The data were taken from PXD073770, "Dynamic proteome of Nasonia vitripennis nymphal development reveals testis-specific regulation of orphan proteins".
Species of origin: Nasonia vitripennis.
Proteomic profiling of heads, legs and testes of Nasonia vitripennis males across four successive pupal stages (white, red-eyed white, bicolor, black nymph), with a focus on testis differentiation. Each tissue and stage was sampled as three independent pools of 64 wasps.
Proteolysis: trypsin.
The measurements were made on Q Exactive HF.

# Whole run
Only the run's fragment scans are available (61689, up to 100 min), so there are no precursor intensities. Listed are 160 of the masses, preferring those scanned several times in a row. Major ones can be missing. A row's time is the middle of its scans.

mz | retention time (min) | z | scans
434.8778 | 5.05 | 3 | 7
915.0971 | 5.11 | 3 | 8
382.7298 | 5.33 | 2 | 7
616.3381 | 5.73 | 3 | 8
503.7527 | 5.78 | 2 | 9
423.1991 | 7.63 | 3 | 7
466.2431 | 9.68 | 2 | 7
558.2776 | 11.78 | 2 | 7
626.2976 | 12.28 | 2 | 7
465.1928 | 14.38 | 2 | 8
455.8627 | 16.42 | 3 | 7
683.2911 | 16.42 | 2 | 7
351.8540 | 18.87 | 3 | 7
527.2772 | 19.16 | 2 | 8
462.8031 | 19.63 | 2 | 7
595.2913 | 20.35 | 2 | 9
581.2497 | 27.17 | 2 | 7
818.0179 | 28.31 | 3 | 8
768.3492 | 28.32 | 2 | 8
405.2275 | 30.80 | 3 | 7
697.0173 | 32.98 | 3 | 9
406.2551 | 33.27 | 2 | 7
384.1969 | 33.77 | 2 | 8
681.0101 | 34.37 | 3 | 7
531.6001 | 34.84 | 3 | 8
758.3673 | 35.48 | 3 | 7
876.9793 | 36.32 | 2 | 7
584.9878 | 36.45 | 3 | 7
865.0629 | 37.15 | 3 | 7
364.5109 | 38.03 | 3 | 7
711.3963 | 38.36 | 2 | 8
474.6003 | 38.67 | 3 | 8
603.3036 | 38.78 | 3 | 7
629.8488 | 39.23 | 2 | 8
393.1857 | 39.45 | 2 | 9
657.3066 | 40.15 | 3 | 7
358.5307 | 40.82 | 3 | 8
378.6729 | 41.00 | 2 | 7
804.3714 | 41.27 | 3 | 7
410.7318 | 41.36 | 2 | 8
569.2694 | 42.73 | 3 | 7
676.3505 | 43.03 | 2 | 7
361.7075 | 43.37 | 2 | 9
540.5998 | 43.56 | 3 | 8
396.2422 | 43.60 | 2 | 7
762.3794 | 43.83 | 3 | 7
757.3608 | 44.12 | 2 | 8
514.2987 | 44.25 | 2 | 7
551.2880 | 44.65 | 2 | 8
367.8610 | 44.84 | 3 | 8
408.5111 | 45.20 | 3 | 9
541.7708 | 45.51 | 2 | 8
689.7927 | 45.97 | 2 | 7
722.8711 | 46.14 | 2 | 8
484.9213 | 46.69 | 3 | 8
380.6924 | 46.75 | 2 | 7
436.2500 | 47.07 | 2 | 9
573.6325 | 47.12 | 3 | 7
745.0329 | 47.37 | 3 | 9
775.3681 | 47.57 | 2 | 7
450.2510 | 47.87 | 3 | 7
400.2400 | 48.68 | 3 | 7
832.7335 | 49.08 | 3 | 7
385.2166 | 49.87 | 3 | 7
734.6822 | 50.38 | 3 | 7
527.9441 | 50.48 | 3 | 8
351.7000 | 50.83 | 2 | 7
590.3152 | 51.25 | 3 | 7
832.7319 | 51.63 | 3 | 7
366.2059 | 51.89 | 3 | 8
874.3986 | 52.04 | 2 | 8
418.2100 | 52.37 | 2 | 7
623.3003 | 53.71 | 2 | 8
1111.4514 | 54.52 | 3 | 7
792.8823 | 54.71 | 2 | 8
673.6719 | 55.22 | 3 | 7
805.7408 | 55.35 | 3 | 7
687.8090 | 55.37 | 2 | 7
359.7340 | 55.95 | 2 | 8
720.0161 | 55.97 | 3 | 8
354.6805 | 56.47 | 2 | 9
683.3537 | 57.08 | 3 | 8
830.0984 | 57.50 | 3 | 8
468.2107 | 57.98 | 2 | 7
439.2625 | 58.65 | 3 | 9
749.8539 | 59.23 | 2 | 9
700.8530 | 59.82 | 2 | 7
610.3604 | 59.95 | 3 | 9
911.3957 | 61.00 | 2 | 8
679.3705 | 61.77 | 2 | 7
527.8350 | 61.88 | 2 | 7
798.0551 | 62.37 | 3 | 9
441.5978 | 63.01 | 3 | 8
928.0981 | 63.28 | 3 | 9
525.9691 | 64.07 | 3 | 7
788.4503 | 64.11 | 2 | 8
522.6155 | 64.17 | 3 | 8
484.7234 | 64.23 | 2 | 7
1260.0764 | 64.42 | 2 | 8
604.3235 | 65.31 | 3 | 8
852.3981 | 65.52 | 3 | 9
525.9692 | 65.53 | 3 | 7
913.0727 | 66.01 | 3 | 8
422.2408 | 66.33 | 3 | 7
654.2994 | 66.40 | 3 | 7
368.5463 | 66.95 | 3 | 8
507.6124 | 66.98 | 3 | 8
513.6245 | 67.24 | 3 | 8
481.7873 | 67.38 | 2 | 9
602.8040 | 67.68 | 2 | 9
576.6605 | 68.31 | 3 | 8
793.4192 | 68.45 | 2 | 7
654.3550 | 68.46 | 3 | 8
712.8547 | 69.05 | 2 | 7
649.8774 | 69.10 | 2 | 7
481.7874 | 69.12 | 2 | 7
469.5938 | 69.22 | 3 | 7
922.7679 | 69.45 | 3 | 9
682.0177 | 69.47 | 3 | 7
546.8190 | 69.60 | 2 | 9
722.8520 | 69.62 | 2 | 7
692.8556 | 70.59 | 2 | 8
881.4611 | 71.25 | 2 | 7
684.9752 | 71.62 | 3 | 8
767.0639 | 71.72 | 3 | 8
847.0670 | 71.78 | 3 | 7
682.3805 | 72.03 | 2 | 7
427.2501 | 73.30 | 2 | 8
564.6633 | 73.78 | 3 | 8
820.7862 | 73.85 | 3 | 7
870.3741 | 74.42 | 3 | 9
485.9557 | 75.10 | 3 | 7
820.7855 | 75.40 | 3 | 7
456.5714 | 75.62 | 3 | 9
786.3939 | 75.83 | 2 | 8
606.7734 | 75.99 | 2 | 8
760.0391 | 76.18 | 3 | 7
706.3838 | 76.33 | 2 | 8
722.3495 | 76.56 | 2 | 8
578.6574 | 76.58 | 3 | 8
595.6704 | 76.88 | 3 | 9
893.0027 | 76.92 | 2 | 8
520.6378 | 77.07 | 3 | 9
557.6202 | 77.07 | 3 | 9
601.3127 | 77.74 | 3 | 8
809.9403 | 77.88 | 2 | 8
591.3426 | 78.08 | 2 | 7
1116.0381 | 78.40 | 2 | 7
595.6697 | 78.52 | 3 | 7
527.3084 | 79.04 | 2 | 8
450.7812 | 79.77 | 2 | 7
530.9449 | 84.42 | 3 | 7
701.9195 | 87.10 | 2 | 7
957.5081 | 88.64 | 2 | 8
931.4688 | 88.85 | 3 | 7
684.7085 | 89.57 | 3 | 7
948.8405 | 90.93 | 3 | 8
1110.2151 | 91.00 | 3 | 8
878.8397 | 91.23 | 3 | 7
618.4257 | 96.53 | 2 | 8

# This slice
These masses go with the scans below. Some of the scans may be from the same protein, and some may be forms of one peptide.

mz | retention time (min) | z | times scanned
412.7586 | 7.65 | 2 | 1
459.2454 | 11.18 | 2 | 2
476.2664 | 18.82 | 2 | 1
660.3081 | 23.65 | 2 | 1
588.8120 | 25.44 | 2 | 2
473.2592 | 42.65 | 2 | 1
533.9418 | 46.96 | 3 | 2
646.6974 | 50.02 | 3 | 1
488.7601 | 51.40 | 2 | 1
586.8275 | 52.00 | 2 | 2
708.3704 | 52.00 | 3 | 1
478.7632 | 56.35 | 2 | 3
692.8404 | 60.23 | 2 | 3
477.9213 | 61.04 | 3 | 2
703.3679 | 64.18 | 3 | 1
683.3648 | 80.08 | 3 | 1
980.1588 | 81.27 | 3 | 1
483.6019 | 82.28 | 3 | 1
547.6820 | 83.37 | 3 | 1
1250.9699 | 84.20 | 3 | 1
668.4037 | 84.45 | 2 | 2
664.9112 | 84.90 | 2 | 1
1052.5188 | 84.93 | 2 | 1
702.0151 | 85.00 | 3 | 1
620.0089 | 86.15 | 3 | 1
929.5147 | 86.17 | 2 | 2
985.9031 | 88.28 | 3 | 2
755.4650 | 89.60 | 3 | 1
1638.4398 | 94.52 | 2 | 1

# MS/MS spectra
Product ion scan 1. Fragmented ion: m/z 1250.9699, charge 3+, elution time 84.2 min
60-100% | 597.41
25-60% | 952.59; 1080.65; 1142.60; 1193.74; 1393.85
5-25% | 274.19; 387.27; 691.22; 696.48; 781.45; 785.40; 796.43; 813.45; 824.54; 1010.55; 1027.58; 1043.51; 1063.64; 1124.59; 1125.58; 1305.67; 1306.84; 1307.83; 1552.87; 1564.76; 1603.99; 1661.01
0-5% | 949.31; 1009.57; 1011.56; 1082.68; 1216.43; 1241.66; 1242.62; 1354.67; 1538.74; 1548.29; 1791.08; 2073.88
Proposed peptide: QTKPTTGVTLDPDSM(ox)EDEEGPISLLQQQVPLIVR, probability 90%
Protein: TATA-binding protein interacting (TIP20) domain-containing protein (A0A7M7G789)
Assignments: 274.19 [y2] | 387.27 [y3] | 597.41 [y5] | 691.22 [internal-PDSM(ox)ED] | 696.48 [y6] | 796.43 [b8-NH3] | 813.45 [b8] | 824.54 [y7] | 952.59 [y8] | 1009.57 [b10-H2O] | 1010.55 [b10-NH3] | 1027.58 [b10] | 1080.65 [y9] | 1124.59 [b11-H2O] | 1125.58 [b11-NH3] | 1142.60 [b11] | 1193.74 [y10] | 1393.85 [y12] | 1603.99 [y14] | 1661.01 [y15] | 2073.88 [b19-NH3]

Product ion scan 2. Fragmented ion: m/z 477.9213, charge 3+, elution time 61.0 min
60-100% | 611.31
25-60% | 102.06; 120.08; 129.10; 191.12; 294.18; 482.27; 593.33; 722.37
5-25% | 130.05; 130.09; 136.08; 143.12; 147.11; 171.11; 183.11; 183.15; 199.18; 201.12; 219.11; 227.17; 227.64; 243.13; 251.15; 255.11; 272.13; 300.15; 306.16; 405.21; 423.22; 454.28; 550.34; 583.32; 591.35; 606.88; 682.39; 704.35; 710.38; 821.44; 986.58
Proposed peptide: DRPLEVEGLEFK, probability 99%
Protein: Uncharacterized protein (100115831, A0A7M7H1W5)
Assignments: 102.06 [imm(E)] | 120.08 [imm(F)] | 129.10 [y1-H2O] | 130.09 [y1-NH3] | 143.12 [internal-GL-CO] | 147.11 [y1] | 171.11 [internal-GL] | 243.13 [internal-LE] | 255.11 [b2-NH3] | 272.13 [b2] | 294.18 [y2] | 300.15 [internal-EGL] | 306.16 [b5²⁺] | 405.21 [y3-H2O] | 423.22 [y3] | 454.28 [a4] | 482.27 [b4] | 583.32 [a5] | 593.33 [y5] | 611.31 [b5] | 682.39 [a6] | 710.38 [b6] | 722.37 [y6] | 821.44 [y7]

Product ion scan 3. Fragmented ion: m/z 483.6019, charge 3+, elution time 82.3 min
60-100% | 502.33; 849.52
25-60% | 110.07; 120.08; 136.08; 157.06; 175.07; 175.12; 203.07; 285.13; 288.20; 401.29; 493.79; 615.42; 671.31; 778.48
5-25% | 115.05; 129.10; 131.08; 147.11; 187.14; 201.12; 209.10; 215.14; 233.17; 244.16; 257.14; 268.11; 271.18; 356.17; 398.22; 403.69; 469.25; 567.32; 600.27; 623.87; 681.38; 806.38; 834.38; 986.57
Proposed peptide: SDIFHAYITLLR, probability 99%
Protein: TATA-binding protein interacting (TIP20) domain-containing protein (A0A7M7G789)
Assignments: 110.07 [imm(H)] | 120.08 [imm(F)] | 136.08 [imm(Y)] | 175.07 [a2] | 175.12 [y1] | 187.14 [internal-IT-CO] | 203.07 [b2] | 209.10 [internal-HA] | 215.14 [internal-IT] | 257.14 [internal-FH-CO] | 271.18 [y2-NH3] | 285.13 [internal-FH] | 288.20 [y2] | 356.17 [internal-FHA] | 398.22 [internal-IFH] | 401.29 [y3] | 469.25 [internal-IFHA] | 493.79 [y8²⁺] | 502.33 [y4] | 567.32 [y9²⁺] | 600.27 [b5] | 615.42 [y5] | 623.87 [y10²⁺] | 671.31 [b6] | 681.38 [y11²⁺] | 778.48 [y6] | 806.38 [a7] | 834.38 [b7] | 849.52 [y7] | 986.57 [y8]

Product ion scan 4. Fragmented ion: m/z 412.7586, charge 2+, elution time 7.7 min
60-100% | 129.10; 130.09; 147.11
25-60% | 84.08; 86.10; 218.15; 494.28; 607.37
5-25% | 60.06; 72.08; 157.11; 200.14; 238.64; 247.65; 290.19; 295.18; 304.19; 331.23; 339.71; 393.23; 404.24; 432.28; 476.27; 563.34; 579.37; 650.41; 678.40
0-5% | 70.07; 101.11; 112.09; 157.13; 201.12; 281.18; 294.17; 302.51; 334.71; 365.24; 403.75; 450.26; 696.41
Proposed peptide: RHVTLAK, probability 99%
Protein: Uncharacterized protein (100115831, A0A7M7H1W5)
Assignments: 72.08 [imm(V)] | 84.08 [imm(K-NH3)] | 86.10 [imm(L/I)] | 101.11 [imm(K)] | 112.09 [imm(R-NH3)] | 129.10 [y1-H2O] | 130.09 [y1-NH3] | 147.11 [y1] | 200.14 [y2-H2O] | 201.12 [y2-NH3] | 218.15 [y2] | 238.64 [b4-H2O²⁺] | 247.65 [b4²⁺] | 294.17 [b2] | 295.18 [b5-H2O²⁺] | 304.19 [b5²⁺] | 331.23 [y3] | 334.71 [y6²⁺] | 339.71 [b6²⁺] | 365.24 [a3] | 393.23 [b3] | 403.75 [prec-H2O²⁺] | 404.24 [prec-NH3²⁺] | 432.28 [y4] | 476.27 [b4-H2O] | 494.28 [b4] | 579.37 [a5] | 607.37 [b5] | 650.41 [a6] | 678.40 [b6]

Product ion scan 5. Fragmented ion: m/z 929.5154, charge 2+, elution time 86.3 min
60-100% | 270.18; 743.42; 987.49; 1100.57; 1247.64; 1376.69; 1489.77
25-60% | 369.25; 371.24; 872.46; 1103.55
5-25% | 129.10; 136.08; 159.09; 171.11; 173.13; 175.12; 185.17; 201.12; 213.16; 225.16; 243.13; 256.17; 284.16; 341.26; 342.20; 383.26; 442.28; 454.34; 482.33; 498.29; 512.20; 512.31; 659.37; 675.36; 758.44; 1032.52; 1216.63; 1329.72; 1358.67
Proposed peptide: LGVVLEFIDEPGFAPVR, probability 90%
Protein: Uncharacterized protein (100115831, A0A7M7H1W5)
Assignments: 171.11 [b2] | 175.12 [y1] | 185.17 [internal-VL-CO] | 213.16 [internal-VL] | 243.13 [internal-LE] | 256.17 [internal-GVV] | 270.18 [b3] | 341.26 [a4] | 342.20 [internal-VLE] | 369.25 [b4] | 371.24 [y3] | 442.28 [y4] | 454.34 [a5] | 482.33 [b5] | 743.42 [y7] | 758.44 [b7] | 872.46 [y8] | 987.49 [y9] | 1100.57 [y10] | 1247.64 [y11] | 1358.67 [y12-H2O] | 1376.69 [y12] | 1489.77 [y13]

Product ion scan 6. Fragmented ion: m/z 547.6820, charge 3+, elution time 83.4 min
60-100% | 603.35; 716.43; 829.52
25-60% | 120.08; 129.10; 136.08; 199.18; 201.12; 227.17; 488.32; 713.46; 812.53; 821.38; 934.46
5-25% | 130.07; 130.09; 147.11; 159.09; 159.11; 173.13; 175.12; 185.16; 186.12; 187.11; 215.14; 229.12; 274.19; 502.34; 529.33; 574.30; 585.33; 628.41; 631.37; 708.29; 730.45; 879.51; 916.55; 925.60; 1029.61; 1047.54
Proposed peptide: ALKLSSLVLLDTLVR, probability 99%
Protein: TATA-binding protein interacting (TIP20) domain-containing protein (A0A7M7G789)
Assignments: 173.13 [internal-LS-CO] | 175.12 [y1] | 199.18 [internal-LL-CO] | 201.12 [internal-LS] | 215.14 [internal-TL] | 227.17 [internal-LL] | 229.12 [internal-LD] | 274.19 [y2] | 488.32 [y4] | 585.33 [y5-H2O] | 603.35 [y5] | 713.46 [b7] | 716.43 [y6] | 812.53 [b8] | 829.52 [y7] | 925.60 [b9]

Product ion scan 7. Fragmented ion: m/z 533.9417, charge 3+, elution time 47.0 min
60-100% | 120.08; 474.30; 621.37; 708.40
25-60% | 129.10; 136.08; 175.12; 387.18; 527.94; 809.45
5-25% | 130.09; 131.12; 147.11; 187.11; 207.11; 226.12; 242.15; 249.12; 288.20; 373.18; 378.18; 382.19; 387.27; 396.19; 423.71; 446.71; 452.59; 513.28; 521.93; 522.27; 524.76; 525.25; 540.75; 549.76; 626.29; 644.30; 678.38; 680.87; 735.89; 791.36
Proposed peptide: EDDRKFTSFSVIR, probability 99%
Protein: Uncharacterized protein (100115831, A0A7M7H1W5)
Assignments: 120.08 [imm(F)] | 175.12 [y1] | 187.11 [internal-SV] | 249.12 [internal-FT] | 288.20 [y2] | 387.18 [b6-H2O²⁺] | 387.27 [y3] | 396.19 [b6²⁺] | 446.71 [b7²⁺] | 452.59 [y11³⁺] | 474.30 [y4] | 527.94 [prec-H2O³⁺] | 621.37 [y5] | 626.29 [b5-H2O] | 644.30 [b5] | 678.38 [y11²⁺] | 708.40 [y6] | 735.89 [y12²⁺] | 791.36 [b6] | 809.45 [y7]

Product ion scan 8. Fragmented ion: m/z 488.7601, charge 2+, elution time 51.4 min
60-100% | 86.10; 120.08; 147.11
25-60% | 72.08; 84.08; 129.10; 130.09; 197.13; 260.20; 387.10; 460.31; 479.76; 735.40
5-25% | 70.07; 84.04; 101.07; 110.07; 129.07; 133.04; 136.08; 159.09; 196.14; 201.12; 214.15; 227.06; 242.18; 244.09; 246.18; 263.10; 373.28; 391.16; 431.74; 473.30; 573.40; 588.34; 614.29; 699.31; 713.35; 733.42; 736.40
Proposed peptide: QDC(cam)LSLLK, probability 99%
Protein: TATA-binding protein interacting (TIP20) domain-containing protein (A0A7M7G789)
Assignments: 84.04 [imm(Q-NH3)] | 84.08 [imm(K-NH3)] | 86.10 [imm(L/I)] | 101.07 [a1] | 129.10 [y1-H2O] | 130.09 [y1-NH3] | 133.04 [imm(C(cam))] | 147.11 [y1] | 201.12 [internal-LS] | 227.06 [b2-NH3] | 242.18 [y2-H2O] | 244.09 [b2] | 260.20 [y2] | 373.28 [y3] | 387.10 [b3-NH3] | 460.31 [y4] | 573.40 [y5] | 699.31 [b6-H2O] | 733.42 [y6]

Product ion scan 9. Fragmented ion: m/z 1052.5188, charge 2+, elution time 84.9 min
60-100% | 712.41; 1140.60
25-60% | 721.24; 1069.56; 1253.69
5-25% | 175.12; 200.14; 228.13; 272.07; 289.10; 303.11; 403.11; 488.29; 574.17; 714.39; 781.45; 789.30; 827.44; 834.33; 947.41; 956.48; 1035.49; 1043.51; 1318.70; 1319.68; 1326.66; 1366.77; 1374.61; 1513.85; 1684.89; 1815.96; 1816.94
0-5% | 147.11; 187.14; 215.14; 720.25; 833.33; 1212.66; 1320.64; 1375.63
Proposed peptide: QC(cam)MGNFLIALEDPNLNVR, probability 99%
Protein: TATA-binding protein interacting (TIP20) domain-containing protein (A0A7M7G789)
Assignments: 175.12 [y1] | 200.14 [internal-NL-CO] | 228.13 [internal-NL] | 272.07 [b2-NH3] | 289.10 [b2] | 303.11 [internal-MGN] | 403.11 [b3-NH3] | 574.17 [b5-NH3] | 712.41 [y6] | 720.25 [b6-H2O] | 721.24 [b6-NH3] | 827.44 [y7] | 834.33 [b7-NH3] | 947.41 [b8-NH3] | 956.48 [y8] | 1043.51 [prec-H2O²⁺] | 1069.56 [y9] | 1140.60 [y10] | 1253.69 [y11] | 1366.77 [y12] | 1374.61 [b12-H2O] | 1513.85 [y13] | 1684.89 [y15] | 1815.96 [y16]

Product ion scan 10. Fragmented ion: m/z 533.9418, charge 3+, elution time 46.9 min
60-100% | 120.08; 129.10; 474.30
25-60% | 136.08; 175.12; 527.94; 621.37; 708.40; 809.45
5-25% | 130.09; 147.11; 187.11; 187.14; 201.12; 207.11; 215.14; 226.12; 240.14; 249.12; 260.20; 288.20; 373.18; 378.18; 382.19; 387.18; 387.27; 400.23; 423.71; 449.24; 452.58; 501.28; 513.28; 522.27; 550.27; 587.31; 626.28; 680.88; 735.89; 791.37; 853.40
Same precursor as scan 7 and at about the same time. Shared peaks include that scan's y2, y3, y4, y5, y6, y7, y11³⁺ and y12²⁺.
Proposed peptide: EDDRKFTSFSVIR, probability 99%
Protein: Uncharacterized protein (100115831, A0A7M7H1W5)
Assignments: 120.08 [imm(F)] | 175.12 [y1] | 187.11 [internal-SV] | 249.12 [internal-FT] | 288.20 [y2] | 387.18 [b6-H2O²⁺] | 387.27 [y3] | 400.23 [internal-DRK] | 452.58 [y11³⁺] | 474.30 [y4] | 527.94 [prec-H2O³⁺] | 621.37 [y5] | 626.28 [b5-H2O] | 708.40 [y6] | 735.89 [y12²⁺] | 791.37 [b6] | 809.45 [y7]

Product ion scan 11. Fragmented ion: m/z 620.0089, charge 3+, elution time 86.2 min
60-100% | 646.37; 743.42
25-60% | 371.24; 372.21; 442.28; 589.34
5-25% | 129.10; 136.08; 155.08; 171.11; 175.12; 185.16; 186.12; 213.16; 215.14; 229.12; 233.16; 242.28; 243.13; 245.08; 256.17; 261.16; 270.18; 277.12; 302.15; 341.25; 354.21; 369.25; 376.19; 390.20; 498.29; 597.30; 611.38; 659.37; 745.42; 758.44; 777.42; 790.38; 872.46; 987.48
The same neutral mass as scan 5, in a different charge state and at about the same time. The peaks in common include that scan's b4, b7, y1, y3, y4, y7, y8 and y9.
Proposed peptide: LGVVLEFIDEPGFAPVR, probability 99%
Protein: Uncharacterized protein (100115831, A0A7M7H1W5)
Assignments: 155.08 [internal-PG] | 171.11 [b2] | 175.12 [y1] | 185.16 [internal-VL-CO] | 186.12 [y3²⁺] | 213.16 [internal-VL] | 215.14 [internal-LE-CO] | 229.12 [internal-ID] | 233.16 [internal-FI-CO] | 243.13 [internal-LE] | 245.08 [internal-DE] | 256.17 [internal-GVV] | 261.16 [internal-FI] | 270.18 [b3] | 277.12 [internal-EF] | 302.15 [internal-PGF] | 341.25 [a4] | 354.21 [y3-NH3] | 369.25 [b4] | 371.24 [y3] | 372.21 [y7²⁺] | 376.19 [internal-FID] | 390.20 [internal-LEF] | 442.28 [y4] | 589.34 [y5] | 611.38 [b6] | 646.37 [y6] | 743.42 [y7] | 758.44 [b7] | 872.46 [y8] | 987.48 [y9]

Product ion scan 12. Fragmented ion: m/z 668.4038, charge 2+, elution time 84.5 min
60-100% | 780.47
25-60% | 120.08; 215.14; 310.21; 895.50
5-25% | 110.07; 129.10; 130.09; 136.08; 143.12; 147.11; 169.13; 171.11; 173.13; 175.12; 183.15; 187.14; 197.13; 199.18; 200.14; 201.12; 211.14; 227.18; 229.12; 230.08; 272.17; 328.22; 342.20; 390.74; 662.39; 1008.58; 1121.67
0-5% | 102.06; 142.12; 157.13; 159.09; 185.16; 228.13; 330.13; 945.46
Proposed peptide: LTLIDPANLLPR, probability 99%
Protein: TATA-binding protein interacting (TIP20) domain-containing protein (A0A7M7G789)
Assignments: 175.12 [y1] | 183.15 [internal-LP-CO] | 187.14 [a2] | 197.13 [b2-H2O] | 199.18 [internal-LI-CO] | 200.14 [internal-NL-CO] | 211.14 [internal-LP] | 215.14 [b2] | 227.18 [internal-LI] | 228.13 [internal-NL] | 272.17 [y2] | 310.21 [b3-H2O] | 328.22 [b3] | 342.20 [internal-LID] | 390.74 [y7²⁺] | 780.47 [y7] | 895.50 [y8] | 1008.58 [y9] | 1121.67 [y10]

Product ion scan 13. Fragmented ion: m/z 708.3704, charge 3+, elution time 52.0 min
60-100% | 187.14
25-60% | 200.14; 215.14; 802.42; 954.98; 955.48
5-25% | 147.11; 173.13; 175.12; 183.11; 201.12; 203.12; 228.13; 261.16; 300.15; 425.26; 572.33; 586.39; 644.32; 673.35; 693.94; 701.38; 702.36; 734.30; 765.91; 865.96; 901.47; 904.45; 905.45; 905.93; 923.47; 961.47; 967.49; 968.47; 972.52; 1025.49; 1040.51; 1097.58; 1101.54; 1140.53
Proposed peptide: TIVALSHLM(ox)TSSNSQLYNK, probability 90%
Protein: TATA-binding protein interacting (TIP20) domain-containing protein (A0A7M7G789)
Assignments: 147.11 [y1] | 187.14 [a2] | 215.14 [b2] | 261.16 [y2] | 702.36 [prec-H2O³⁺] | 905.45 [y16²⁺] | 954.98 [y17²⁺] | 955.48 [y17²⁺ isotope] | 1040.51 [y9]

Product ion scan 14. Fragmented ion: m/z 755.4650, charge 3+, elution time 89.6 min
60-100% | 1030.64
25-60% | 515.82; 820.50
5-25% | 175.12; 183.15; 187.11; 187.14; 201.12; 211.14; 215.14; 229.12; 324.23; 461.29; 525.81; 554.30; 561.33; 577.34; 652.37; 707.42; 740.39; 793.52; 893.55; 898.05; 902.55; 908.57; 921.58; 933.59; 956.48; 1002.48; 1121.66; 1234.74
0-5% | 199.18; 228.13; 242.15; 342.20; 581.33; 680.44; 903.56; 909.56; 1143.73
Proposed peptide: IDLKPILQEAIPILGSFLRK, probability 99%
Protein: TATA-binding protein interacting (TIP20) domain-containing protein (A0A7M7G789)
Assignments: 183.15 [internal-PI-CO] | 201.12 [a2] | 211.14 [internal-PI] | 229.12 [b2] | 242.15 [internal-LQ] | 324.23 [internal-PIL] | 342.20 [b3] | 461.29 [b8²⁺] | 515.82 [y9²⁺] | 525.81 [b9²⁺] | 561.33 [b10²⁺] | 581.33 [internal-PILQE] | 652.37 [internal-PILQEA] | 680.44 [b6] | 707.42 [y6] | 793.52 [b7] | 820.50 [y7] | 898.05 [y16²⁺] | 903.56 [b8-H2O] | 921.58 [b8] | 933.59 [y8] | 1030.64 [y9] | 1121.66 [b10] | 1143.73 [y10] | 1234.74 [b11]

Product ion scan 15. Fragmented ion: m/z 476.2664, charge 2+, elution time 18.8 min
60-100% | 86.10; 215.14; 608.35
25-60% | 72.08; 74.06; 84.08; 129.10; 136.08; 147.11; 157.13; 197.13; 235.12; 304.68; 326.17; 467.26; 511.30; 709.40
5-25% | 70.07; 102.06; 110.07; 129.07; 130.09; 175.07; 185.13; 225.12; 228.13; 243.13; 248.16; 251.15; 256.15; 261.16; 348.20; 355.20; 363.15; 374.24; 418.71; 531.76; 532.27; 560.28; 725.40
Proposed peptide: EITPHINK, probability 99%
Protein: TATA-binding protein interacting (TIP20) domain-containing protein (A0A7M7G789)
Assignments: 70.07 [imm(P)] | 74.06 [imm(T)] | 84.08 [imm(K-NH3)] | 86.10 [imm(L/I)] | 102.06 [a1] | 110.07 [imm(H)] | 129.10 [y1-H2O] | 130.09 [y1-NH3] | 147.11 [y1] | 215.14 [a2] | 225.12 [b2-H2O] | 228.13 [internal-IN] | 235.12 [internal-PH] | 243.13 [b2] | 251.15 [internal-HI] | 256.15 [y4²⁺] | 261.16 [y2] | 304.68 [y5²⁺] | 326.17 [b3-H2O] | 348.20 [internal-PHI] | 355.20 [y6²⁺] | 374.24 [y3] | 467.26 [prec-H2O²⁺] | 511.30 [y4] | 560.28 [b5-H2O] | 608.35 [y5] | 709.40 [y6]

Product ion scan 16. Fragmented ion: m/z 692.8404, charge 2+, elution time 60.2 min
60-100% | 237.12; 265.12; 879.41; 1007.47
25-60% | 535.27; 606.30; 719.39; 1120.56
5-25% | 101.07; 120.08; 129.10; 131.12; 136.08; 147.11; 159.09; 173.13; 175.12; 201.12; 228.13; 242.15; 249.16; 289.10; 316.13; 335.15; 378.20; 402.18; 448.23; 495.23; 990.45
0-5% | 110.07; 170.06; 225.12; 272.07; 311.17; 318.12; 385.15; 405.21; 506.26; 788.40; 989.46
Proposed peptide: TYIQC(cam)IASIC(cam)R, probability 99%
Protein: TATA-binding protein interacting (TIP20) domain-containing protein (A0A7M7G789)
Assignments: 101.07 [imm(Q)] | 136.08 [imm(Y)] | 173.13 [internal-SI-CO] | 175.12 [y1] | 201.12 [internal-SI] | 237.12 [a2] | 242.15 [internal-IQ] | 265.12 [b2] | 289.10 [internal-QC(cam)] | 318.12 [y2-NH3] | 335.15 [y2] | 378.20 [b3] | 402.18 [internal-IQC(cam)] | 405.21 [internal-YIQ] | 448.23 [y3] | 495.23 [y8-H2O²⁺] | 506.26 [b4] | 535.27 [y4] | 606.30 [y5] | 719.39 [y6] | 879.41 [y7] | 989.46 [y8-H2O] | 990.45 [y8-NH3] | 1007.47 [y8] | 1120.56 [y9]

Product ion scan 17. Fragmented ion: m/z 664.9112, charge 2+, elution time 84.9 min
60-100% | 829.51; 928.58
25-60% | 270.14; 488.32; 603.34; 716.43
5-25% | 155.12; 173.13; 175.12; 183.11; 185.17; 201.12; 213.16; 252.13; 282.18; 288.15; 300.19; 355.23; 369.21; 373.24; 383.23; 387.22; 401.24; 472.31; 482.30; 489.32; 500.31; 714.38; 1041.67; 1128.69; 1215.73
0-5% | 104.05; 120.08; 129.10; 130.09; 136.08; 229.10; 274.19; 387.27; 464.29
Relative to scan 6, the neutral mass is about 312.22 Da lighter. Recurring here: that scan's y1, y2, y4, y5, y6 and y7. Shifted by that mass: scan 6's b7 to 401.24 (b4 here), b8 to 500.31 (b5 here).
Proposed peptide: LSSLVLLDTLVR, probability 99%
Protein: TATA-binding protein interacting (TIP20) domain-containing protein (A0A7M7G789)
Assignments: 173.13 [a2] | 175.12 [y1] | 183.11 [b2-H2O] | 185.17 [internal-LV-CO] | 201.12 [b2] | 213.16 [internal-LV] | 270.14 [b3-H2O] | 274.19 [y2] | 282.18 [internal-SLV-H2O] | 288.15 [b3] | 300.19 [internal-SLV] | 373.24 [a4] | 383.23 [b4-H2O] | 387.22 [internal-SSLV] | 387.27 [y3] | 401.24 [b4] | 472.31 [a5] | 482.30 [b5-H2O] | 488.32 [y4] | 500.31 [b5] | 603.34 [y5] | 716.43 [y6] | 829.51 [y7] | 928.58 [y8] | 1041.67 [y9] | 1128.69 [y10] | 1215.73 [y11]

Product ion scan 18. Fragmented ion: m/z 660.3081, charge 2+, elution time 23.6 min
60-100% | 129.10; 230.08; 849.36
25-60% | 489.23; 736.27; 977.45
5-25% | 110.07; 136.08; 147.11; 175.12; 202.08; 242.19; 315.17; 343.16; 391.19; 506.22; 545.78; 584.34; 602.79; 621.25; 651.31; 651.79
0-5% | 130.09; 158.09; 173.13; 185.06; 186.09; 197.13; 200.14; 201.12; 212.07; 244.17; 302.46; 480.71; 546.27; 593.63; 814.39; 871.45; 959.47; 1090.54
Proposed peptide: DNIKLDDDSER, probability 99%
Protein: TATA-binding protein interacting (TIP20) domain-containing protein (A0A7M7G789)
Assignments: 158.09 [y1-NH3] | 175.12 [y1] | 202.08 [a2] | 212.07 [b2-H2O] | 230.08 [b2] | 242.19 [internal-IK] | 315.17 [a3] | 343.16 [b3] | 391.19 [y3] | 480.71 [y8-NH3²⁺] | 489.23 [y8²⁺] | 506.22 [y4] | 545.78 [y9²⁺] | 584.34 [b5] | 602.79 [y10²⁺] | 621.25 [y5] | 651.31 [prec-H2O²⁺] | 651.79 [prec-NH3²⁺] | 736.27 [y6] | 814.39 [b7] | 849.36 [y7] | 977.45 [y8] | 1090.54 [y9]

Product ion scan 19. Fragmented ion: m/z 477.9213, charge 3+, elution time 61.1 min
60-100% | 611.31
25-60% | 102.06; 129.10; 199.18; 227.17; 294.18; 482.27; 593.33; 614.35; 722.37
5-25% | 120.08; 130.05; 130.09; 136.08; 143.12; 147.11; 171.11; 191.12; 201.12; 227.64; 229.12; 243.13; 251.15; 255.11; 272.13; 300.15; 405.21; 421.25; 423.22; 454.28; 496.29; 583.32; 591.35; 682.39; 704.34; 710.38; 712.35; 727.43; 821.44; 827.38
Same precursor as scan 2 and at about the same time. The peaks in common include scan 2's b5, b6, y1, y2, y3, y5, y6 and y7.
Proposed peptide: DRPLEVEGLEFK, probability 99%
Protein: Uncharacterized protein (100115831, A0A7M7H1W5)
Assignments: 102.06 [imm(E)] | 120.08 [imm(F)] | 129.10 [y1-H2O] | 130.09 [y1-NH3] | 143.12 [internal-GL-CO] | 147.11 [y1] | 171.11 [internal-GL] | 201.12 [internal-EV-CO] | 229.12 [internal-EV] | 243.13 [internal-LE] | 255.11 [b2-NH3] | 272.13 [b2] | 294.18 [y2] | 300.15 [internal-EGL] | 405.21 [y3-H2O] | 423.22 [y3] | 454.28 [a4] | 482.27 [b4] | 496.29 [internal-RPLE] | 583.32 [a5] | 593.33 [y5] | 611.31 [b5] | 710.38 [b6] | 722.37 [y6] | 821.44 [y7]

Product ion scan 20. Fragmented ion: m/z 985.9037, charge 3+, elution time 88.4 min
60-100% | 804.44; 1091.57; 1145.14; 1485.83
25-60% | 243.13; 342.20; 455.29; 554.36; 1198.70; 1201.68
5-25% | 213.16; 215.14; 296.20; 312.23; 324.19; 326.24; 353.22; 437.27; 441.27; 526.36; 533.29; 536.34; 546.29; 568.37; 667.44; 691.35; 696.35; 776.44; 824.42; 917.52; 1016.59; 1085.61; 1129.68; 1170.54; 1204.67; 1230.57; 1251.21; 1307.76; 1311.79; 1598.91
Proposed peptide: ELVLVLPGALTNHIPALIPGIQYSLGEK, probability 90%
Protein: TATA-binding protein interacting (TIP20) domain-containing protein (A0A7M7G789)
Assignments: 213.16 [internal-LV] | 215.14 [a2] | 243.13 [b2] | 312.23 [internal-VLV] | 324.19 [b3-H2O] | 326.24 [internal-LVL] | 342.20 [b3] | 437.27 [b4-H2O] | 455.29 [b4] | 526.36 [a5] | 533.29 [y5] | 536.34 [b5-H2O] | 546.29 [y10²⁺] | 554.36 [b5] | 667.44 [b6] | 696.35 [y6] | 824.42 [y7] | 1091.57 [y10] | 1145.14 [y22²⁺] | 1201.68 [y23²⁺] | 1204.67 [y11] | 1251.21 [y24²⁺] | 1307.76 [y25²⁺] | 1485.83 [y14] | 1598.91 [y15]

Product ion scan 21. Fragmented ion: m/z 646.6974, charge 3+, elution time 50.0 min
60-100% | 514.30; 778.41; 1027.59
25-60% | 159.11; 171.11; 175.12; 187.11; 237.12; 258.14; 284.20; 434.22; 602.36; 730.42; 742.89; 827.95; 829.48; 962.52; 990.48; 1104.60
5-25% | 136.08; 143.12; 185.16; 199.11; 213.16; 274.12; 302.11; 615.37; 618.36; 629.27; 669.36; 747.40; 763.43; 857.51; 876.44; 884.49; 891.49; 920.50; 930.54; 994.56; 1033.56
Proposed peptide: VALVAFNSAAHNKPMLVR, probability 99%
Protein: TATA-binding protein interacting (TIP20) domain-containing protein (A0A7M7G789)
Assignments: 143.12 [a2] | 171.11 [b2] | 175.12 [y1] | 284.20 [b3] | 615.37 [y5] | 669.36 [y12²⁺] | 742.89 [y13²⁺] | 778.41 [y14²⁺] | 827.95 [y15²⁺] | 857.51 [y7] | 884.49 [y16²⁺] | 994.56 [y8]
Likely co-fragmented peptide: TYPTVQGVSIAR, 2+, precursor 646.36. Ions: 602.36 [y6] | 730.42 [y7] | 829.48 [y8] | 930.54 [y9] | 1027.59 [y10]

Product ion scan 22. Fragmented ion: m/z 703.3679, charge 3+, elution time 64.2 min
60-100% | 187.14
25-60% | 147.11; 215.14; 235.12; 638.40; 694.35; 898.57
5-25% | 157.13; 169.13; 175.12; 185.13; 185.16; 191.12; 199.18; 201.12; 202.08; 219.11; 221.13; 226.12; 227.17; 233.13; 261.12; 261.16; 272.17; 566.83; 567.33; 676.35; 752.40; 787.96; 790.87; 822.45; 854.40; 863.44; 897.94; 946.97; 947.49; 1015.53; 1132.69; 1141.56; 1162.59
Proposed peptide: TIVALSHLMTSSNSQLYNK selected as M+1, probability 75%; alternatively something unlisted, probability 25%
Protein: TATA-binding protein interacting (TIP20) domain-containing protein (A0A7M7G789), if the peptide is right
Assignments: 147.11 [y1] | 187.14 [a2] | 215.14 [b2] | 261.16 [y2] | 752.40 [y6] | 946.97 [y17²⁺] | 1141.56 [y10]

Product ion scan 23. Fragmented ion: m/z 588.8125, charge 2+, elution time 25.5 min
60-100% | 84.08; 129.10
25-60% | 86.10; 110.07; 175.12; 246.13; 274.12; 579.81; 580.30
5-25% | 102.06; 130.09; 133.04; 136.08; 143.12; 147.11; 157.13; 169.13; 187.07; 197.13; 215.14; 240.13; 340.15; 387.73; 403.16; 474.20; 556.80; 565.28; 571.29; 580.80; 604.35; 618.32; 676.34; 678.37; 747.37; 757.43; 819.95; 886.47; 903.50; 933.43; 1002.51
Proposed peptide: C(cam)LEAVVSSRR, probability 99%
Protein: TATA-binding protein interacting (TIP20) domain-containing protein (A0A7M7G789)
Assignments: 86.10 [imm(L/I)] | 102.06 [imm(E)] | 133.04 [a1] | 175.12 [y1] | 246.13 [a2] | 274.12 [b2] | 387.73 [y7²⁺] | 403.16 [b3] | 474.20 [b4] | 579.81 [prec-H2O²⁺] | 580.30 [prec-NH3²⁺] | 604.35 [y5] | 757.43 [y7-NH3] | 886.47 [y8-NH3] | 903.50 [y8] | 1002.51 [b9]

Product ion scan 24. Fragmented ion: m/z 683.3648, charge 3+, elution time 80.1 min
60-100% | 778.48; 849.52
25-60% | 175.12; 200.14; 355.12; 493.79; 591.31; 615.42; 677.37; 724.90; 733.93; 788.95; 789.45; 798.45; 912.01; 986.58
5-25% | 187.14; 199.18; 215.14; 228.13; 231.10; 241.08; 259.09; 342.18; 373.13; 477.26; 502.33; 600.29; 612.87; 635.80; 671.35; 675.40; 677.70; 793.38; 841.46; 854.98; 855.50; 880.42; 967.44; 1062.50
Compared with scan 3, the neutral mass is about 599.29 Da heavier. Shared peaks include that scan's y1, y4, y5, y6, y7, y8 and y8²⁺.
Proposed peptide: EENVKSDIFHAYITLLR, probability 99%
Protein: TATA-binding protein interacting (TIP20) domain-containing protein (A0A7M7G789)
Assignments: 175.12 [y1] | 187.14 [internal-IT-CO] | 215.14 [internal-IT] | 231.10 [a2] | 241.08 [b2-H2O] | 259.09 [b2] | 355.12 [b3-H2O] | 373.13 [b3] | 493.79 [y8²⁺] | 502.33 [y4] | 600.29 [b10²⁺] | 615.42 [y5] | 635.80 [b11²⁺] | 677.70 [prec-NH3³⁺] | 724.90 [y12²⁺] | 778.48 [y6] | 788.95 [y13²⁺] | 789.45 [y13²⁺ isotope] | 849.52 [y7] | 986.58 [y8] | 1062.50 [b9]

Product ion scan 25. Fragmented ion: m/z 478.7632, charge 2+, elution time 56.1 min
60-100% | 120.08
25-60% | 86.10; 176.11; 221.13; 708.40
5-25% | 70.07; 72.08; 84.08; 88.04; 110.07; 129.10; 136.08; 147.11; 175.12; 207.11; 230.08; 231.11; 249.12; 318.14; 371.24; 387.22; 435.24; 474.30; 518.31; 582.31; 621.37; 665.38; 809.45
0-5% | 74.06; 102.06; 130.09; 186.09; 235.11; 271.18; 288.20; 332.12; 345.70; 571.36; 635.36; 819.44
Compared with scan 7, the neutral mass is about 643.29 Da lighter. The peaks in common include that scan's y1, y2, y4, y5, y6 and y7.
Proposed peptide: FTSFSVIR, probability 99%
Protein: Uncharacterized protein (100115831, A0A7M7H1W5)
Assignments: 72.08 [imm(V)] | 74.06 [imm(T)] | 86.10 [imm(L/I)] | 120.08 [imm(F)] | 175.12 [y1] | 207.11 [internal-SF-CO] | 221.13 [a2] | 231.11 [b2-H2O] | 235.11 [internal-SF] | 249.12 [b2] | 271.18 [y2-NH3] | 288.20 [y2] | 318.14 [b3-H2O] | 345.70 [y6-H2O²⁺] | 474.30 [y4] | 621.37 [y5] | 708.40 [y6] | 809.45 [y7]

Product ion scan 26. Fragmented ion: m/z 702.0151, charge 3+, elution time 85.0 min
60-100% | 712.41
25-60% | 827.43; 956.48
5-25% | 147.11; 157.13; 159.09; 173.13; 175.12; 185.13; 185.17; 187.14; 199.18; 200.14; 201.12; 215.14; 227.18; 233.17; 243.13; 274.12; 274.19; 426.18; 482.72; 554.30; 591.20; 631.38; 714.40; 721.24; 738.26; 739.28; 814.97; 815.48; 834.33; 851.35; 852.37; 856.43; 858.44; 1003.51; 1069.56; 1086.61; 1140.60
Same neutral mass as scan 9, at another charge and at about the same time. Shared peaks include that scan's y1, y6, y7, y8, y9 and y10.
Proposed peptide: QC(cam)MGNFLIALEDPNLNVR, probability 99%
Protein: TATA-binding protein interacting (TIP20) domain-containing protein (A0A7M7G789)
Assignments: 157.13 [internal-IA-CO] | 175.12 [y1] | 185.13 [internal-IA] | 199.18 [internal-LI-CO] | 215.14 [internal-LE-CO] | 227.18 [internal-LI] | 243.13 [internal-LE] | 274.19 [y2] | 591.20 [b5] | 712.41 [y6] | 721.24 [b6-NH3] | 738.26 [b6] | 827.43 [y7] | 834.33 [b7-NH3] | 851.35 [b7] | 956.48 [y8] | 1069.56 [y9] | 1140.60 [y10]

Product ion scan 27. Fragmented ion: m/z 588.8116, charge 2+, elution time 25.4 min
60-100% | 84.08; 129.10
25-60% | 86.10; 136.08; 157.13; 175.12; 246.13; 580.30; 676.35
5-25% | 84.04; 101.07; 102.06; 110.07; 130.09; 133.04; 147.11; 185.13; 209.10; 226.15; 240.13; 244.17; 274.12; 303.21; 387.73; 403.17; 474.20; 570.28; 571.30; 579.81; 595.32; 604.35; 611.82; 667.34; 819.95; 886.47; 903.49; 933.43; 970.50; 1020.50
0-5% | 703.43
The same precursor as scan 23 and at about the same time. Recurring here: that scan's b2, b3, b4, y1, y5, y7²⁺ and y8.
Proposed peptide: C(cam)LEAVVSSRR, probability 99%
Protein: TATA-binding protein interacting (TIP20) domain-containing protein (A0A7M7G789)
Assignments: 84.04 [imm(E-H2O)] | 86.10 [imm(L/I)] | 102.06 [imm(E)] | 133.04 [a1] | 175.12 [y1] | 246.13 [a2] | 274.12 [b2] | 387.73 [y7²⁺] | 403.17 [b3] | 474.20 [b4] | 579.81 [prec-H2O²⁺] | 580.30 [prec-NH3²⁺] | 604.35 [y5] | 703.43 [y6] | 886.47 [y8-NH3] | 903.49 [y8]

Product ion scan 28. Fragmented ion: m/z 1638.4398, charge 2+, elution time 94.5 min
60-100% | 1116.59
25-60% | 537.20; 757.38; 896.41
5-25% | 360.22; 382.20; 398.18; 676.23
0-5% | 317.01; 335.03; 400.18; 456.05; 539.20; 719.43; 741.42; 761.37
Proposed peptide: no confident match

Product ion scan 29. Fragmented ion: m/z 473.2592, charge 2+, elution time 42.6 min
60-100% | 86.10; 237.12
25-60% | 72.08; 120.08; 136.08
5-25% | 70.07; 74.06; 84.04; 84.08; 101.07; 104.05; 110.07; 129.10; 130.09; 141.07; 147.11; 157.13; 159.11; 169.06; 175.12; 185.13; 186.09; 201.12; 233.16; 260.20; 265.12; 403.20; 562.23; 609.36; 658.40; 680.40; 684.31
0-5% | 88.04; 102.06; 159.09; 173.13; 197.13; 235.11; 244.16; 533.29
Proposed peptide: TYAYSVLK selected as M+1, probability 45%; alternatively something unlisted, probability 55%
Protein: Alanine--tRNA ligase (A0A7M7QGL2), if the peptide is right
Assignments: 72.08 [imm(V)] | 74.06 [a1] | 84.08 [imm(K-NH3)] | 86.10 [imm(L/I)] | 129.10 [y1-H2O] | 130.09 [y1-NH3] | 136.08 [imm(Y)] | 147.11 [y1] | 235.11 [internal-YA] | 237.12 [a2] | 260.20 [y2] | 265.12 [b2] | 609.36 [y5] | 680.40 [y6]

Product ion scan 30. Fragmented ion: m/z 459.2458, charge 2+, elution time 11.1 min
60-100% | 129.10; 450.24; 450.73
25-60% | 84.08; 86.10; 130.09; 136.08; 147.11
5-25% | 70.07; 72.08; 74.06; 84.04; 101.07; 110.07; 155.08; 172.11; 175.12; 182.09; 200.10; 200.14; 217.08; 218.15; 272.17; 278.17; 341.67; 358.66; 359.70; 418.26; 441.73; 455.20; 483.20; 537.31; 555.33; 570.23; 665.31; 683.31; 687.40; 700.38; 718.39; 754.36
Proposed peptide: QAYHSLAK, probability 99%
Protein: TATA-binding protein interacting (TIP20) domain-containing protein (A0A7M7G789)
Assignments: 84.04 [imm(Q-NH3)] | 84.08 [imm(K-NH3)] | 86.10 [imm(L/I)] | 101.07 [a1] | 110.07 [imm(H)] | 129.10 [y1-H2O] | 130.09 [y1-NH3] | 136.08 [imm(Y)] | 147.11 [y1] | 172.11 [a2] | 182.09 [b2-H2O] | 200.10 [b2] | 200.14 [y2-H2O] | 218.15 [y2] | 278.17 [y5²⁺] | 341.67 [b6-H2O²⁺] | 359.70 [y6²⁺] | 418.26 [y4] | 450.24 [prec-H2O²⁺] | 450.73 [prec-NH3²⁺] | 483.20 [b4-NH3] | 537.31 [y5-H2O] | 555.33 [y5] | 570.23 [b5-NH3] | 683.31 [b6-NH3] | 700.38 [y6-H2O] | 718.39 [y6] | 754.36 [b7-NH3]

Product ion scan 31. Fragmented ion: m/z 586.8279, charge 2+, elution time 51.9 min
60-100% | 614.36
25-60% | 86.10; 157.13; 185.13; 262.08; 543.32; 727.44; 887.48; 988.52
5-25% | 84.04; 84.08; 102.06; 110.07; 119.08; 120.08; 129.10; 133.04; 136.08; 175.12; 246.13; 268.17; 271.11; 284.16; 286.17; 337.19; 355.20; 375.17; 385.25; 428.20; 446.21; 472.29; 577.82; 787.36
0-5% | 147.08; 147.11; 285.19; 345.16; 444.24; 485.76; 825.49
Proposed peptide: ALTC(cam)IAASPLR, probability 99%
Protein: TATA-binding protein interacting (TIP20) domain-containing protein (A0A7M7G789)
Assignments: 86.10 [imm(L/I)] | 133.04 [imm(C(cam))] | 157.13 [a2] | 175.12 [y1] | 185.13 [b2] | 262.08 [internal-TC(cam)] | 268.17 [b3-H2O] | 286.17 [b3] | 345.16 [internal-C(cam)IA] | 375.17 [internal-LTC(cam)] | 385.25 [y3] | 428.20 [b4-H2O] | 444.24 [y8²⁺] | 446.21 [b4] | 472.29 [y4] | 485.76 [y9-H2O²⁺] | 543.32 [y5] | 577.82 [prec-H2O²⁺] | 614.36 [y6] | 727.44 [y7] | 887.48 [y8] | 988.52 [y9]

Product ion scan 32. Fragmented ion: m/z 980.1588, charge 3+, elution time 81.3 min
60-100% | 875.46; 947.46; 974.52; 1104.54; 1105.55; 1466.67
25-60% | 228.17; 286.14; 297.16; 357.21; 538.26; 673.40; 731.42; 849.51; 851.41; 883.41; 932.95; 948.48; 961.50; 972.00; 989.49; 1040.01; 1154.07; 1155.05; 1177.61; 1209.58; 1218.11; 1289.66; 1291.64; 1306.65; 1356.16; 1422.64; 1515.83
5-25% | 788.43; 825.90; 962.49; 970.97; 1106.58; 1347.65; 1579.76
Proposed peptide: VKEFQVETIVDALC(cam)SNMVSDKEQLR, probability 99%
Protein: TATA-binding protein interacting (TIP20) domain-containing protein (A0A7M7G789)
Assignments: 228.17 [b2] | 286.14 [internal-VDA] | 357.21 [b3] | 673.40 [y5] | 731.42 [b6] | 788.43 [y6] | 825.90 [y14²⁺] | 875.46 [y7] | 883.41 [y15²⁺] | 932.95 [y16²⁺] | 961.50 [b8] | 974.52 [y8] | 989.49 [y17²⁺] | 1040.01 [y18²⁺] | 1104.54 [y19²⁺] | 1105.55 [y9] | 1154.07 [y20²⁺] | 1209.58 [y21-NH3²⁺] | 1218.11 [y21²⁺] | 1291.64 [y22²⁺] | 1306.65 [y11] | 1347.65 [y23-NH3²⁺] | 1356.16 [y23²⁺] | 1466.67 [y12] | 1579.76 [y13]

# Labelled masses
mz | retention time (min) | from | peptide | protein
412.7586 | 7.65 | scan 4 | RHVTLAK | Uncharacterized protein (A0A7M7H1W5)
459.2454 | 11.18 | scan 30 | QAYHSLAK | TATA-binding protein interacting (TIP20) domain-containing protein (A0A7M7G789)
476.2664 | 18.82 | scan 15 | EITPHINK | TATA-binding protein interacting (TIP20) domain-containing protein (A0A7M7G789)
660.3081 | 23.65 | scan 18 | DNIKLDDDSER | TATA-binding protein interacting (TIP20) domain-containing protein (A0A7M7G789)
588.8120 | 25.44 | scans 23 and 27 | C(cam)LEAVVSSRR | TATA-binding protein interacting (TIP20) domain-containing protein (A0A7M7G789)
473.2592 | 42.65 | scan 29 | TYAYSVLK selected as M+1 (only a guess) | Alanine--tRNA ligase (A0A7M7QGL2), if the peptide is right
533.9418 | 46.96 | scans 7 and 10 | EDDRKFTSFSVIR | Uncharacterized protein (A0A7M7H1W5)
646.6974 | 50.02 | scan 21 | VALVAFNSAAHNKPMLVR | TATA-binding protein interacting (TIP20) domain-containing protein (A0A7M7G789)
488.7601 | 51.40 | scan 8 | QDC(cam)LSLLK | TATA-binding protein interacting (TIP20) domain-containing protein (A0A7M7G789)
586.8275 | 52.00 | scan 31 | ALTC(cam)IAASPLR | TATA-binding protein interacting (TIP20) domain-containing protein (A0A7M7G789)
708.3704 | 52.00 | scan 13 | TIVALSHLM(ox)TSSNSQLYNK | TATA-binding protein interacting (TIP20) domain-containing protein (A0A7M7G789)
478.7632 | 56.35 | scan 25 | FTSFSVIR | Uncharacterized protein (A0A7M7H1W5)
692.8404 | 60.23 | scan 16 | TYIQC(cam)IASIC(cam)R | TATA-binding protein interacting (TIP20) domain-containing protein (A0A7M7G789)
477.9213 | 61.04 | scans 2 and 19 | DRPLEVEGLEFK | Uncharacterized protein (A0A7M7H1W5)
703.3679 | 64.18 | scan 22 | TIVALSHLMTSSNSQLYNK selected as M+1 (uncertain) | TATA-binding protein interacting (TIP20) domain-containing protein (A0A7M7G789), if the peptide is right
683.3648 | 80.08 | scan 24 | EENVKSDIFHAYITLLR | TATA-binding protein interacting (TIP20) domain-containing protein (A0A7M7G789)
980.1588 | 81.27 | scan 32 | VKEFQVETIVDALC(cam)SNMVSDKEQLR | TATA-binding protein interacting (TIP20) domain-containing protein (A0A7M7G789)
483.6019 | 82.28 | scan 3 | SDIFHAYITLLR | TATA-binding protein interacting (TIP20) domain-containing protein (A0A7M7G789)
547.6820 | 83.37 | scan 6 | ALKLSSLVLLDTLVR | TATA-binding protein interacting (TIP20) domain-containing protein (A0A7M7G789)
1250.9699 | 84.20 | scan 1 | QTKPTTGVTLDPDSM(ox)EDEEGPISLLQQQVPLIVR | TATA-binding protein interacting (TIP20) domain-containing protein (A0A7M7G789)
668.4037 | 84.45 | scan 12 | LTLIDPANLLPR | TATA-binding protein interacting (TIP20) domain-containing protein (A0A7M7G789)
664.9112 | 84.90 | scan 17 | LSSLVLLDTLVR | TATA-binding protein interacting (TIP20) domain-containing protein (A0A7M7G789)
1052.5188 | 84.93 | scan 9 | QC(cam)MGNFLIALEDPNLNVR | TATA-binding protein interacting (TIP20) domain-containing protein (A0A7M7G789)
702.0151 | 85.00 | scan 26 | QC(cam)MGNFLIALEDPNLNVR | TATA-binding protein interacting (TIP20) domain-containing protein (A0A7M7G789)
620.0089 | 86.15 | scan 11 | LGVVLEFIDEPGFAPVR | Uncharacterized protein (A0A7M7H1W5)
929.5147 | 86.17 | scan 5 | LGVVLEFIDEPGFAPVR | Uncharacterized protein (A0A7M7H1W5)
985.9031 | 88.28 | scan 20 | ELVLVLPGALTNHIPALIPGIQYSLGEK | TATA-binding protein interacting (TIP20) domain-containing protein (A0A7M7G789)
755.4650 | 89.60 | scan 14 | IDLKPILQEAIPILGSFLRK | TATA-binding protein interacting (TIP20) domain-containing protein (A0A7M7G789)
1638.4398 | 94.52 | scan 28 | unknown | -

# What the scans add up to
- Scans 1, 3, 6, 8, 9, 12, 13, 14, 15, 16, 17, 18, 20, 21, 23, 24, 26, 27, 30, 31 and 32: 19 peptides of TATA-binding protein interacting (TIP20) domain-containing protein (A0A7M7G789). These scans cover residues 37-47, 79-103, 193-211, 231-241, 287-294, 357-366, 388-438, 453-488, 632-662, 666-680, 793-800, 961-972, 1009-1026 and 1028-1045 of its 1236 residues. Scan 22 may belong here too.
- Scans 2, 4, 5, 7, 10, 11, 19 and 25: 5 peptides of Uncharacterized protein (100115831, A0A7M7H1W5). These scans cover residues 302-318, 342-354, 362-373 and 423-429 of its 436 residues.